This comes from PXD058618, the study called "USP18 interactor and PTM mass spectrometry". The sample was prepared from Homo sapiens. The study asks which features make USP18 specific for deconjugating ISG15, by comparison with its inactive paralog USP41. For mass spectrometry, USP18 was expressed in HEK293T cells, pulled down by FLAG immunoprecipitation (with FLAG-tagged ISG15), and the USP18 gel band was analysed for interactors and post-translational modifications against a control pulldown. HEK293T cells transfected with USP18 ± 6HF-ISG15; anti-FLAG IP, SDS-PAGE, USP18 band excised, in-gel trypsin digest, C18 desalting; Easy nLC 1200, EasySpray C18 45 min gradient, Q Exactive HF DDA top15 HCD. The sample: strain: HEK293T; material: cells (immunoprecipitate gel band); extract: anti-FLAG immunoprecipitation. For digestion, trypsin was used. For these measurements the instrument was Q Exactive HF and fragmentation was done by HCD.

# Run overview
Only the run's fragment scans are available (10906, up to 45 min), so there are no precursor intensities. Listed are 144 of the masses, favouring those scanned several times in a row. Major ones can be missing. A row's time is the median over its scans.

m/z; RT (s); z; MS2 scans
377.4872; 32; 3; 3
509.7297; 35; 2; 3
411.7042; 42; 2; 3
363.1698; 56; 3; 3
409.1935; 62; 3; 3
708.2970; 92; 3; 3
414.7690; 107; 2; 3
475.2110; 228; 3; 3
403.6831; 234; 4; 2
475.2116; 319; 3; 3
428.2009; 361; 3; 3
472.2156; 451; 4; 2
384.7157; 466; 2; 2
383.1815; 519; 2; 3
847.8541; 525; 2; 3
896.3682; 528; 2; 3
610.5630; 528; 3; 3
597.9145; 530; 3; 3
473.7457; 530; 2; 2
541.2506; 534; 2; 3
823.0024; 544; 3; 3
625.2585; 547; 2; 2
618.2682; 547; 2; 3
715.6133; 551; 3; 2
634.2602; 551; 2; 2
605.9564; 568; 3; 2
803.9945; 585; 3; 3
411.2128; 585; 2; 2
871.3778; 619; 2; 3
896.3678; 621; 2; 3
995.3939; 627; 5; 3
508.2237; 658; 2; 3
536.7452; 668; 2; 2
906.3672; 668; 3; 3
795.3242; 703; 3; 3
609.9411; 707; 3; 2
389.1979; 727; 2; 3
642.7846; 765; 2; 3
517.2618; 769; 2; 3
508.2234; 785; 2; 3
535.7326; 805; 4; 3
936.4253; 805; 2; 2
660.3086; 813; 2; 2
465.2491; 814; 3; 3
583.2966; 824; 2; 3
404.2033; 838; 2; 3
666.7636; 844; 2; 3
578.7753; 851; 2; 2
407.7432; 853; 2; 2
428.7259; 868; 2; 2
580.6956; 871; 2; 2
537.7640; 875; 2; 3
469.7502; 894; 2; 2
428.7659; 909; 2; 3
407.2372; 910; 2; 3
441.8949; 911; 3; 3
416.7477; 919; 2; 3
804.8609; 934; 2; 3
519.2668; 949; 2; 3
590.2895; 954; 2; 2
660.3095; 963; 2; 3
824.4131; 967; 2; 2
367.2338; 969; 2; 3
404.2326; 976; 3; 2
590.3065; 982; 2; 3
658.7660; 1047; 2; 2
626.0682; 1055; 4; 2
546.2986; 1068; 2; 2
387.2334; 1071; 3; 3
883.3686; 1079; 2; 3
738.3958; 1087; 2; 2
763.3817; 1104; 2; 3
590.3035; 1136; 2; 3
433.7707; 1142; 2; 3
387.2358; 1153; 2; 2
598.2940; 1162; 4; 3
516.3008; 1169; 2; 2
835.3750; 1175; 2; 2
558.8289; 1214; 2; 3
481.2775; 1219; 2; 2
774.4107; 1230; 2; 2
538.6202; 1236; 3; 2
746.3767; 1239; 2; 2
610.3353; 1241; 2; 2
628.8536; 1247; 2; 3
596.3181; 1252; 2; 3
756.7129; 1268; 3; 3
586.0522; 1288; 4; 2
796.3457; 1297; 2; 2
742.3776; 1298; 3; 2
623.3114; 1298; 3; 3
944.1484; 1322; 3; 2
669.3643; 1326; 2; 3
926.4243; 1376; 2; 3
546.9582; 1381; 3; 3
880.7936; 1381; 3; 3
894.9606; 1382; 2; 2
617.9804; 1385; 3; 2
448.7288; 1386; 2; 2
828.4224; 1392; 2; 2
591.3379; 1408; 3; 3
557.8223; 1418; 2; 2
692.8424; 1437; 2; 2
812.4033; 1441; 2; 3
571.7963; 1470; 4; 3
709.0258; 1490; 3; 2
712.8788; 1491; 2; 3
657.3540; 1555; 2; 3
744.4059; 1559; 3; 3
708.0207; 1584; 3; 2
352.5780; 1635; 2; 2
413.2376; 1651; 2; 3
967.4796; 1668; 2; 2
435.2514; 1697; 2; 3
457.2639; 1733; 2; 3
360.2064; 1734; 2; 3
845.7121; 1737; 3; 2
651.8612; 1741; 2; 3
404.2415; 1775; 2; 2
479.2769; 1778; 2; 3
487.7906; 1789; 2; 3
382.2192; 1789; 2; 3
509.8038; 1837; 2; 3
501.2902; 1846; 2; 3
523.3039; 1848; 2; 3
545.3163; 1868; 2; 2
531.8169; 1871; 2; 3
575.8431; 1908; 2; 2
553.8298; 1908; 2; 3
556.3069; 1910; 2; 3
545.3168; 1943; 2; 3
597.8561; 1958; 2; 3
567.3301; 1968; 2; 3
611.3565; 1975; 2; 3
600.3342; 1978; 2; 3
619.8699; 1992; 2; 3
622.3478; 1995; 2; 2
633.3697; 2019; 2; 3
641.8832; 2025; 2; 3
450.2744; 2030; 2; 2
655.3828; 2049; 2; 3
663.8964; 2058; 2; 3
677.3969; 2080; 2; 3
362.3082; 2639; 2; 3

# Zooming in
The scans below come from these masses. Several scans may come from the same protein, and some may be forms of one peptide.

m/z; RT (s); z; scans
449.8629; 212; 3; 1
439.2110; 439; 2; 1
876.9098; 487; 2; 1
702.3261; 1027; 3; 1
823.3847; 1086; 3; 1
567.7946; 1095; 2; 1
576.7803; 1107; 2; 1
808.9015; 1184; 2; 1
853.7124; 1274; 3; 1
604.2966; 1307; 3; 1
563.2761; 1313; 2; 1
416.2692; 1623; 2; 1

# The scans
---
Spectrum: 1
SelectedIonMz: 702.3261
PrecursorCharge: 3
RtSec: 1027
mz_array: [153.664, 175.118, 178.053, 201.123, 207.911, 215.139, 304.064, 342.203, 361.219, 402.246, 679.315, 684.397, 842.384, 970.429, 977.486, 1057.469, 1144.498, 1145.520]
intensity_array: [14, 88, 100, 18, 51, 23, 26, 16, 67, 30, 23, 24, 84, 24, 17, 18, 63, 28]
Interpretation: LEGM[Oxidation]LSQSVSSQYNM[Dioxidation]AGVR [toss-up]
What each peak is: 175.118 (y1 +R), 402.246 (y4 +AGV), 679.315 (y6 +NM[Dioxidation]), 842.384 (y7 +Y), 970.429 (y8 +Q), 1057.469 (y9 +S), 1144.498 (y10 +S), 215.139 (a2), 201.123 (internal LS)

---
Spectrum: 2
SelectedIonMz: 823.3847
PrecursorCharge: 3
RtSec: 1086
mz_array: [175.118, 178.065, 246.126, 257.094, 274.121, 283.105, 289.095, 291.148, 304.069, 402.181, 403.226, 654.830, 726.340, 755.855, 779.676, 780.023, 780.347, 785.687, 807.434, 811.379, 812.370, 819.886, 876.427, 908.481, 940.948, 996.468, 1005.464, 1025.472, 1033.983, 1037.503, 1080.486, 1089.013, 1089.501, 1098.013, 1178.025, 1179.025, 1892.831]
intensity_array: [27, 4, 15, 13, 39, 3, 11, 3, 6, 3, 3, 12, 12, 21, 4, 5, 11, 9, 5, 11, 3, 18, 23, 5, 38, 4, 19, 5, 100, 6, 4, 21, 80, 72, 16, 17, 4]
Interpretation: LC[Carbamidomethyl]QGEELQSDRDETGAYLIDR [near certain]
What each peak is: 175.118 (y1 +R), 403.226 (y3 +ID), 807.434 (y7), 908.481 (y8 +T), 654.830 (y11^2 +RDE), 755.855 (y13^2 +SD), 819.886 (y14^2 +Q), 876.427 (y15^2 +L), 940.948 (y16^2 +E), 1005.464 (y17^2 +E), 1033.983 (y18^2 +G), 1098.013 (y19^2 +Q), 1178.025 (y20^2 +C[Carbamidomethyl]), 785.687 (y20^3), 274.121 (b2 +LC[Carbamidomethyl]), 402.181 (b3 +Q), 811.379 (y14-NH3^2), 996.468 (y17-H2O^2), 1025.472 (y18-NH3^2), 1089.013 (y19-H2O^2), 1089.501 (y19-NH3^2), 246.126 (a2), 289.095 (internal C[Carbamidomethyl]Q)

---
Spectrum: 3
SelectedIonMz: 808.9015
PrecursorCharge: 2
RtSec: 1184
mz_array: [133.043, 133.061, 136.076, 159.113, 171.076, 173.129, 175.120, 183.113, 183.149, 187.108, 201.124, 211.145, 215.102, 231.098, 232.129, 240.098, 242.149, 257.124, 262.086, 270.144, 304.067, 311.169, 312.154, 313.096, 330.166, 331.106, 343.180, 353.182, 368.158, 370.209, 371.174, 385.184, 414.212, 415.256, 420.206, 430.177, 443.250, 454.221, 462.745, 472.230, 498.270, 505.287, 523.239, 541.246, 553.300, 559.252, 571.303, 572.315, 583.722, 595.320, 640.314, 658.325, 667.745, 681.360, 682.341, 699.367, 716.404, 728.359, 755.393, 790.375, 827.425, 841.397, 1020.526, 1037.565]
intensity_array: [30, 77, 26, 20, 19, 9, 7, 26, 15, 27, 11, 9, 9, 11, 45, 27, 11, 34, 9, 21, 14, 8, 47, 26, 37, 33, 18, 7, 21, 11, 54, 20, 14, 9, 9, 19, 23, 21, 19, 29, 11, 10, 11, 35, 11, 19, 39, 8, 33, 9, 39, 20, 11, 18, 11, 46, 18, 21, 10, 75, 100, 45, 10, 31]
Interpretation: VTELQQQPLC[Carbamidomethyl]TSVN [near certain]
What each peak is: 133.061 (y1 +N), 232.129 (y2 +V), 420.206 (y4 +TS), 790.375 (y7 +PLC[Carbamidomethyl]), 201.124 (b2 +VT), 330.166 (b3 +E), 443.250 (b4 +L), 571.303 (b5 +Q), 699.367 (b6 +Q), 827.425 (b7 +Q), 1037.565 (b9 +PL), 215.102 (y2-NH3), 183.113 (b2-H2O), 312.154 (b3-H2O), 553.300 (b5-H2O), 681.360 (b6-H2O), 682.341 (b6-NH3), 173.129 (a2), 415.256 (a4), 159.113 (internal SV-CO), 183.149 (internal PL-CO), 187.108 (internal SV), 211.145 (internal PL), 231.098 (internal TE), 242.149 (internal LQ), 257.124 (internal QQ), 262.086 (internal C[Carbamidomethyl]T), 370.209 (internal LQQ), 371.174 (internal PLC[Carbamidomethyl]), 385.184 (internal QQQ), 498.270 (internal LQQQ), 559.252 (internal PLC[Carbamidomethyl]TS), 658.325 (internal PLC[Carbamidomethyl]TSV), 133.043 (C(cam) immonium)

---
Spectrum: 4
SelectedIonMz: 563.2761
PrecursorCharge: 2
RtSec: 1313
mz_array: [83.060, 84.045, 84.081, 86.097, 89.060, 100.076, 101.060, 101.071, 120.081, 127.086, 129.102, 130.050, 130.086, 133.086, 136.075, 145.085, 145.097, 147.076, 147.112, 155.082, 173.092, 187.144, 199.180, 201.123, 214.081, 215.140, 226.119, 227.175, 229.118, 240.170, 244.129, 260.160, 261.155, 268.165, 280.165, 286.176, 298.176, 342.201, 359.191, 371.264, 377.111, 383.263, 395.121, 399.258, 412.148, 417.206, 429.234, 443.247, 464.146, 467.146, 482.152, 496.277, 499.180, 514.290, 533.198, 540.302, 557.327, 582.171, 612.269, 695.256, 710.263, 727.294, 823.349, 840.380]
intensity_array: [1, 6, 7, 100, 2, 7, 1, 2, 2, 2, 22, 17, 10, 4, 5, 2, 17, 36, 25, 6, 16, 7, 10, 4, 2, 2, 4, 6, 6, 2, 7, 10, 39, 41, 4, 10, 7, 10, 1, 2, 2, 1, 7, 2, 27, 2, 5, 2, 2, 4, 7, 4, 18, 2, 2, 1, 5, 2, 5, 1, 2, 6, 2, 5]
Interpretation: ATILDLSC[Trioxidation]NK [very likely]
What each peak is: 147.112 (y1 +K), 261.155 (y2 +N), 412.148 (y3 +C[Trioxidation]), 499.180 (y4 +S), 612.269 (y5 +L), 727.294 (y6 +D), 840.380 (y7 +L), 173.092 (b2 +AT), 286.176 (b3 +I), 399.258 (b4 +L), 514.290 (b5 +D), 129.102 (y1-H2O), 130.086 (y1-NH3), 244.129 (y2-NH3), 395.121 (y3-NH3), 482.152 (y4-NH3), 710.263 (y6-NH3), 823.349 (y7-NH3), 155.082 (b2-H2O), 268.165 (b3-H2O), 496.277 (b5-H2O), 145.097 (a2), 371.264 (a4), 187.144 (internal TI-CO), 199.180 (internal IL-CO), 201.123 (internal LS), 215.140 (internal TI), 227.175 (internal IL), 229.118 (internal LD), 342.201 (internal ILD), 429.234 (internal LDLS), 443.247 (internal TILD), 467.146 (internal DLSC[Trioxidation]), 84.081 (K-NH3 immonium), 86.097 (L/I immonium)

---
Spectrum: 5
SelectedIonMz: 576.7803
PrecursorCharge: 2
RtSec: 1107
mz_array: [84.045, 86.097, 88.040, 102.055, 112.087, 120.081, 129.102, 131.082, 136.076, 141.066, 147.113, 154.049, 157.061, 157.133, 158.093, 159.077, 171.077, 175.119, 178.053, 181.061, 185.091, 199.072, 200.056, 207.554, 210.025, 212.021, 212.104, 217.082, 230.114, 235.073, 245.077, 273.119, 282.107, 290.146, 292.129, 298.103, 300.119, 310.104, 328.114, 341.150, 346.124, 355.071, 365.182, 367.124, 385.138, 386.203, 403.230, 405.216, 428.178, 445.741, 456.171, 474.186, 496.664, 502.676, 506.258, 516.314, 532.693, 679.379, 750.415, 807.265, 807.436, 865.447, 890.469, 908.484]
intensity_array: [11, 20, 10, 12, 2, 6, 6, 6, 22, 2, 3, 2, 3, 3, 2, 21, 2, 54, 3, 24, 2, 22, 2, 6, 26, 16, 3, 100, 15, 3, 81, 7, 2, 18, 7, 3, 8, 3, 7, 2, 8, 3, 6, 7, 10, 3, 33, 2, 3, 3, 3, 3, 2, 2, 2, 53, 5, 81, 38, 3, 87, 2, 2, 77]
Compared with scan 2, the neutral mass is about 1315.59 Da lighter. The peaks in common include that scan's y1, y3, y7 and y8.
Interpretation: DETGAYLIDR [near certain]
What each peak is: 175.119 (y1 +R), 290.146 (y2 +D), 403.230 (y3 +I), 516.314 (y4 +L), 679.379 (y5 +Y), 750.415 (y6 +A), 807.436 (y7 +G), 908.484 (y8 +T), 245.077 (b2 +DE), 346.124 (b3 +T), 474.186 (b5 +GA), 158.093 (y1-NH3), 273.119 (y2-NH3), 386.203 (y3-NH3), 890.469 (y8-H2O), 445.741 (y8-H2O^2), 328.114 (b3-H2O), 385.138 (b4-H2O), 456.171 (b5-H2O), 88.040 (a1), 217.082 (a2), 131.082 (internal TG-CO), 141.066 (internal TG-H2O), 159.077 (internal TG), 212.104 (internal TGA-H2O), 230.114 (internal TGA), 292.129 (internal GAY), 405.216 (internal GAYL), 84.045 (E-H2O immonium), 86.097 (L/I immonium), 102.055 (E immonium), 112.087 (R-NH3 immonium), 136.076 (Y immonium)

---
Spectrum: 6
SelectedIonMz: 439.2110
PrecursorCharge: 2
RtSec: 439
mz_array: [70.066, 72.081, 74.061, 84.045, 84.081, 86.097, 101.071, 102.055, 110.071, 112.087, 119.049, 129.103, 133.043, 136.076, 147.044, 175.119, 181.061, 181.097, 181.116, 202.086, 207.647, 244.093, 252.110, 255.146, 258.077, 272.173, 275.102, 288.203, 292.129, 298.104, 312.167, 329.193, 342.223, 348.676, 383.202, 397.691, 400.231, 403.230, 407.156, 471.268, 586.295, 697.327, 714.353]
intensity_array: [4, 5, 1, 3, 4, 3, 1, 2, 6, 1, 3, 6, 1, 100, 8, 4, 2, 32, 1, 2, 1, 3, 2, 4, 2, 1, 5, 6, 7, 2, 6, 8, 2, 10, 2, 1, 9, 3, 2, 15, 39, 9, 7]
Interpretation: YQDAAGPR [near certain]
What each peak is: 175.119 (y1 +R), 272.173 (y2 +P), 329.193 (y3 +G), 400.231 (y4 +A), 471.268 (y5 +A), 586.295 (y6 +D), 714.353 (y7 +Q), 292.129 (b2 +YQ), 407.156 (b3 +D), 255.146 (y2-NH3), 312.167 (y3-NH3), 383.202 (y4-NH3), 697.327 (y7-NH3), 348.676 (y7-H2O^2), 275.102 (b2-NH3), 244.093 (internal QD), 70.066 (P immonium), 84.045 (Q-NH3 immonium), 101.071 (Q immonium), 112.087 (R-NH3 immonium), 136.076 (Y immonium)

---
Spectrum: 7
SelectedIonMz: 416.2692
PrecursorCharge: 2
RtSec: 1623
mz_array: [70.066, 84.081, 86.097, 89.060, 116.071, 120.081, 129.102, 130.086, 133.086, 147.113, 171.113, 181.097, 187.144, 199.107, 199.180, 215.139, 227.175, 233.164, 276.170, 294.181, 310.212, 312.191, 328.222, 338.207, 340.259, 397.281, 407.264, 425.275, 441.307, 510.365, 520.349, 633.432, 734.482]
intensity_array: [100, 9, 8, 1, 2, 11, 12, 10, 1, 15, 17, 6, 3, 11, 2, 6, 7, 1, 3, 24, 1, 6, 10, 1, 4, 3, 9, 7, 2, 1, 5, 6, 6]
Interpretation: LTPIIFK [near certain]
What each peak is: 147.113 (y1 +K), 294.181 (y2 +F), 407.264 (y3 +I), 520.349 (y4 +I), 215.139 (b2 +LT), 312.191 (b3 +P), 425.275 (b4 +I), 129.102 (y1-H2O), 130.086 (y1-NH3), 276.170 (y2-H2O), 187.144 (a2), 397.281 (a4), 171.113 (internal TP-CO), 181.097 (internal TP-H2O), 199.107 (internal TP), 199.180 (internal II-CO), 227.175 (internal II), 70.066 (P immonium), 84.081 (K-NH3 immonium), 86.097 (L/I immonium), 120.081 (F immonium)

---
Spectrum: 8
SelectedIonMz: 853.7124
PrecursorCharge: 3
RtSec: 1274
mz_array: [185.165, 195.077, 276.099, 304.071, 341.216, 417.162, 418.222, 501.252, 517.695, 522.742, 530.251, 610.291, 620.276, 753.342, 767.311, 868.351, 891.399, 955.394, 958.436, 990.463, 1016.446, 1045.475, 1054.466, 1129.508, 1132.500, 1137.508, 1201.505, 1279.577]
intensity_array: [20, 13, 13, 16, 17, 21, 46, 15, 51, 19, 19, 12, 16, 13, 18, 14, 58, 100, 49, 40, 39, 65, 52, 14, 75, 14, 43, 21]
Interpretation: VLQC[Carbamidomethyl]QEEELTQM[Oxidation]VSTM[Oxidation]SDGWR [near certain]
What each peak is: 418.222 (y3 +GWR), 620.276 (y5 +SD), 767.311 (y6 +M[Oxidation]), 868.351 (y7 +T), 955.394 (y8 +S), 1054.466 (y9 +V), 1201.505 (y10 +M[Oxidation]), 341.216 (b3 +VLQ), 501.252 (b4 +C[Carbamidomethyl]), 1016.446 (b8), 1129.508 (b9 +L), 891.399 (y8-CH4SO), 990.463 (y9-CH4SO), 185.165 (a2), 276.099 (internal QM[Oxidation])
Probable second peptide in the scan: GSLGGGFSSGGFSGGSFSR/2 at m/z 854.39, with 610.291 (y6), 958.436 (y10), 1045.475 (y11), 1132.500 (y12), 1279.577 (y13)

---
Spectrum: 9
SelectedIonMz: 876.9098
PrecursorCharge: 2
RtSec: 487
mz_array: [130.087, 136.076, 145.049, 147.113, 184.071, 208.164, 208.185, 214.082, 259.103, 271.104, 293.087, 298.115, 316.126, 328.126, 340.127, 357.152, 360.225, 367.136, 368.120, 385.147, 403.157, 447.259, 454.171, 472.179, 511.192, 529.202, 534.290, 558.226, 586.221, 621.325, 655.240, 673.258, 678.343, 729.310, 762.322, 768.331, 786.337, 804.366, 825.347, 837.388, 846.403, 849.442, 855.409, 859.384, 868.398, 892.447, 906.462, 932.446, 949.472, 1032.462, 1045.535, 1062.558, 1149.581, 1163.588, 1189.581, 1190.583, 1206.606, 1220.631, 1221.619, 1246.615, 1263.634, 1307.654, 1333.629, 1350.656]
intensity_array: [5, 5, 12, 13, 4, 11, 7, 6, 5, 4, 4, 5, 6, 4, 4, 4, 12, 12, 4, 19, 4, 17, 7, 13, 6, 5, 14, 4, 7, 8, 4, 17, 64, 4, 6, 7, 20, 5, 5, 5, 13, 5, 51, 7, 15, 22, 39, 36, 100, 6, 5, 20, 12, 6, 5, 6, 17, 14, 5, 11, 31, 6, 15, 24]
Interpretation: no confident match

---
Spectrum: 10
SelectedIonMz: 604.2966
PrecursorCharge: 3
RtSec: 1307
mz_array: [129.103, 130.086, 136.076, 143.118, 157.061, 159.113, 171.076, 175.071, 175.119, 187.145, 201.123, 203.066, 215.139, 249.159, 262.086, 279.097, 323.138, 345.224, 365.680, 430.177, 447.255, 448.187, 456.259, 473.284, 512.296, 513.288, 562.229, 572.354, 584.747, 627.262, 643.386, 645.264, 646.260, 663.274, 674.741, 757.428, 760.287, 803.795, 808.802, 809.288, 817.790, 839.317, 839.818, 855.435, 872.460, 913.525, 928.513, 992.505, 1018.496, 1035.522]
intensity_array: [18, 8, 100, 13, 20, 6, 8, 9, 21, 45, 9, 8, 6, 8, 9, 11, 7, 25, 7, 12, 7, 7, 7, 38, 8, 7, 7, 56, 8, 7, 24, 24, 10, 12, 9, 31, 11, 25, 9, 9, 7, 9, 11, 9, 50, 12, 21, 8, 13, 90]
Interpretation: C[Carbamidomethyl]TSVNTIYDNAVQGLR [near certain]
What each peak is: 175.119 (y1 +R), 345.224 (y3 +GL), 473.284 (y4 +Q), 572.354 (y5 +V), 643.386 (y6 +A), 757.428 (y7 +N), 872.460 (y8 +D), 1035.522 (y9 +Y), 262.086 (b2 +C[Carbamidomethyl]T), 448.187 (b4 +SV), 562.229 (b5 +N), 663.274 (b6 +T), 456.259 (y4-NH3), 855.435 (y8-NH3), 1018.496 (y9-NH3), 430.177 (b4-H2O), 645.264 (b6-H2O), 187.145 (internal TI-CO), 215.139 (internal TI), 279.097 (internal YD), 136.076 (Y immonium)

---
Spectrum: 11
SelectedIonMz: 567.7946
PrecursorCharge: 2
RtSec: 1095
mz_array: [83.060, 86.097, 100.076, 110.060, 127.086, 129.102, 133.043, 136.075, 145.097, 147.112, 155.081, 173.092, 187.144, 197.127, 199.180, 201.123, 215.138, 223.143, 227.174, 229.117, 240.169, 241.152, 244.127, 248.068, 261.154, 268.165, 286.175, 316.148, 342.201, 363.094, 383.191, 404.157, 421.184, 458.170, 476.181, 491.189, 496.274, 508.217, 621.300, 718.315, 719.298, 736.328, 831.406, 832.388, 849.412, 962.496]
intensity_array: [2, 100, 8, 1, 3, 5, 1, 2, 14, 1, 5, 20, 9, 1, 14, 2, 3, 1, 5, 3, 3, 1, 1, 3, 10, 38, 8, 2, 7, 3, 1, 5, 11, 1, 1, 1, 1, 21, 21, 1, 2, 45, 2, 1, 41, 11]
Relative to scan 4, this peptide measures about 9.04 Da heavier. The peaks in common include scan 4's b2, b3, y1 and y2. Shifted by that mass: that scan's y3 to 421.184, y4 to 508.217, y5 to 621.300, y6 to 736.328, y7 to 849.412.
Interpretation: ATILDLSC[Carbamidomethyl]NK [near certain]
What each peak is: 147.112 (y1 +K), 261.154 (y2 +N), 421.184 (y3 +C[Carbamidomethyl]), 508.217 (y4 +S), 621.300 (y5 +L), 736.328 (y6 +D), 849.412 (y7 +L), 962.496 (y8 +I), 173.092 (b2 +AT), 286.175 (b3 +I), 129.102 (y1-H2O), 244.127 (y2-NH3), 404.157 (y3-NH3), 491.189 (y4-NH3), 718.315 (y6-H2O), 719.298 (y6-NH3), 831.406 (y7-H2O), 832.388 (y7-NH3), 155.081 (b2-H2O), 268.165 (b3-H2O), 496.274 (b5-H2O), 145.097 (a2), 187.144 (internal TI-CO), 197.127 (internal TI-H2O), 199.180 (internal IL-CO), 201.123 (internal LS), 215.138 (internal TI), 227.174 (internal IL), 229.117 (internal LD), 248.068 (internal SC[Carbamidomethyl]), 316.148 (internal DLS), 342.201 (internal ILD), 476.181 (internal DLSC[Carbamidomethyl]), 86.097 (L/I immonium), 133.043 (C(cam) immonium)

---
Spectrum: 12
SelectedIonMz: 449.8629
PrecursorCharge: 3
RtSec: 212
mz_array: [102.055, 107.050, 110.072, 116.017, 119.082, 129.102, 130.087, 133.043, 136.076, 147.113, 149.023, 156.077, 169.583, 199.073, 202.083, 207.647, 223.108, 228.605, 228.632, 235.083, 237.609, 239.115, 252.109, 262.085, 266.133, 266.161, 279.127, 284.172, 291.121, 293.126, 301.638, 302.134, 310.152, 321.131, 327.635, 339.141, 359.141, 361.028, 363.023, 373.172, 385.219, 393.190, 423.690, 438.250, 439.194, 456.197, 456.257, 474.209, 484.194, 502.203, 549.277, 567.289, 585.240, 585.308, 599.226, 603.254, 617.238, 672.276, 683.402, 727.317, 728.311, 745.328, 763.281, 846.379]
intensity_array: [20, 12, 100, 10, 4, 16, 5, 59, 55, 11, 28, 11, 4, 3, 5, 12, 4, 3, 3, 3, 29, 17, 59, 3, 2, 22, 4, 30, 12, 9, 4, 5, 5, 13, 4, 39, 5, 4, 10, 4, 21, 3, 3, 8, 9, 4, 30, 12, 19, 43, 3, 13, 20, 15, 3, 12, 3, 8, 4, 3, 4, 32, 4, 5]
Interpretation: HNSYTC[Carbamidomethyl]EATHK [near certain]
What each peak is: 147.113 (y1 +K), 284.172 (y2 +H), 385.219 (y3 +T), 456.257 (y4 +A), 228.632 (y4^2), 585.308 (y5 +E), 745.328 (y6 +C[Carbamidomethyl]), 373.172 (y6^2), 846.379 (y7 +T), 423.690 (y7^2), 252.109 (b2 +HN), 339.141 (b3 +S), 502.203 (b4 +Y), 603.254 (b5 +T), 302.134 (b5^2), 763.281 (b6 +C[Carbamidomethyl]), 129.102 (y1-H2O), 130.087 (y1-NH3), 266.161 (y2-H2O), 438.250 (y4-H2O), 567.289 (y5-H2O), 727.317 (y6-H2O), 728.311 (y6-NH3), 235.083 (b2-NH3), 321.131 (b3-H2O), 484.194 (b4-H2O), 585.240 (b5-H2O), 293.126 (b5-H2O^2), 474.209 (a4), 202.083 (internal NS), 239.115 (internal TH), 262.085 (internal TC[Carbamidomethyl]), 310.152 (internal ATH), 439.194 (internal EATH), 102.055 (E immonium), 110.072 (H immonium), 133.043 (C(cam) immonium), 136.076 (Y immonium)

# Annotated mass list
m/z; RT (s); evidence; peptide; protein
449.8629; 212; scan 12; HNSYTC[Carbamidomethyl]EATHK; -
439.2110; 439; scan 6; YQDAAGPR; SCAND1
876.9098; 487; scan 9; unlabelled; -
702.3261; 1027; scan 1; LEGM[Oxidation]LSQSVSSQYNM[Dioxidation]AGVR (only a guess); CLNS1A, if the peptide is right
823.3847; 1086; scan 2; LC[Carbamidomethyl]QGEELQSDRDETGAYLIDR; KCTD17
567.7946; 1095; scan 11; ATILDLSC[Carbamidomethyl]NK; LRRC59
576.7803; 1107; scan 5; DETGAYLIDR; KCTD17 (or a close relative)
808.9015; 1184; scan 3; VTELQQQPLC[Carbamidomethyl]TSVN; LRRC59
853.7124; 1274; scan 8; VLQC[Carbamidomethyl]QEEELTQM[Oxidation]VSTM[Oxidation]SDGWR; KCTD17
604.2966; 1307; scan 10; C[Carbamidomethyl]TSVNTIYDNAVQGLR; LRRC59
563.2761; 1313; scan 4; ATILDLSC[Trioxidation]NK; LRRC59
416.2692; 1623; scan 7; LTPIIFK; MRPS22

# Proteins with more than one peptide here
- Scans 2, 5 and 8: 3 peptides of BTB/POZ domain-containing protein KCTD17 (KCTD17, Q8N5Z5). These scans cover residues 53-73 and 139-159 of its 314 residues. 1 of the peptides could also come from a close relative.
- Scans 3, 4, 10 and 11: 3 peptides of Leucine-rich repeat-containing protein 59 (LRRC59, Q96AG4). These scans cover residues 41-50 and 268-292 of its 307 residues.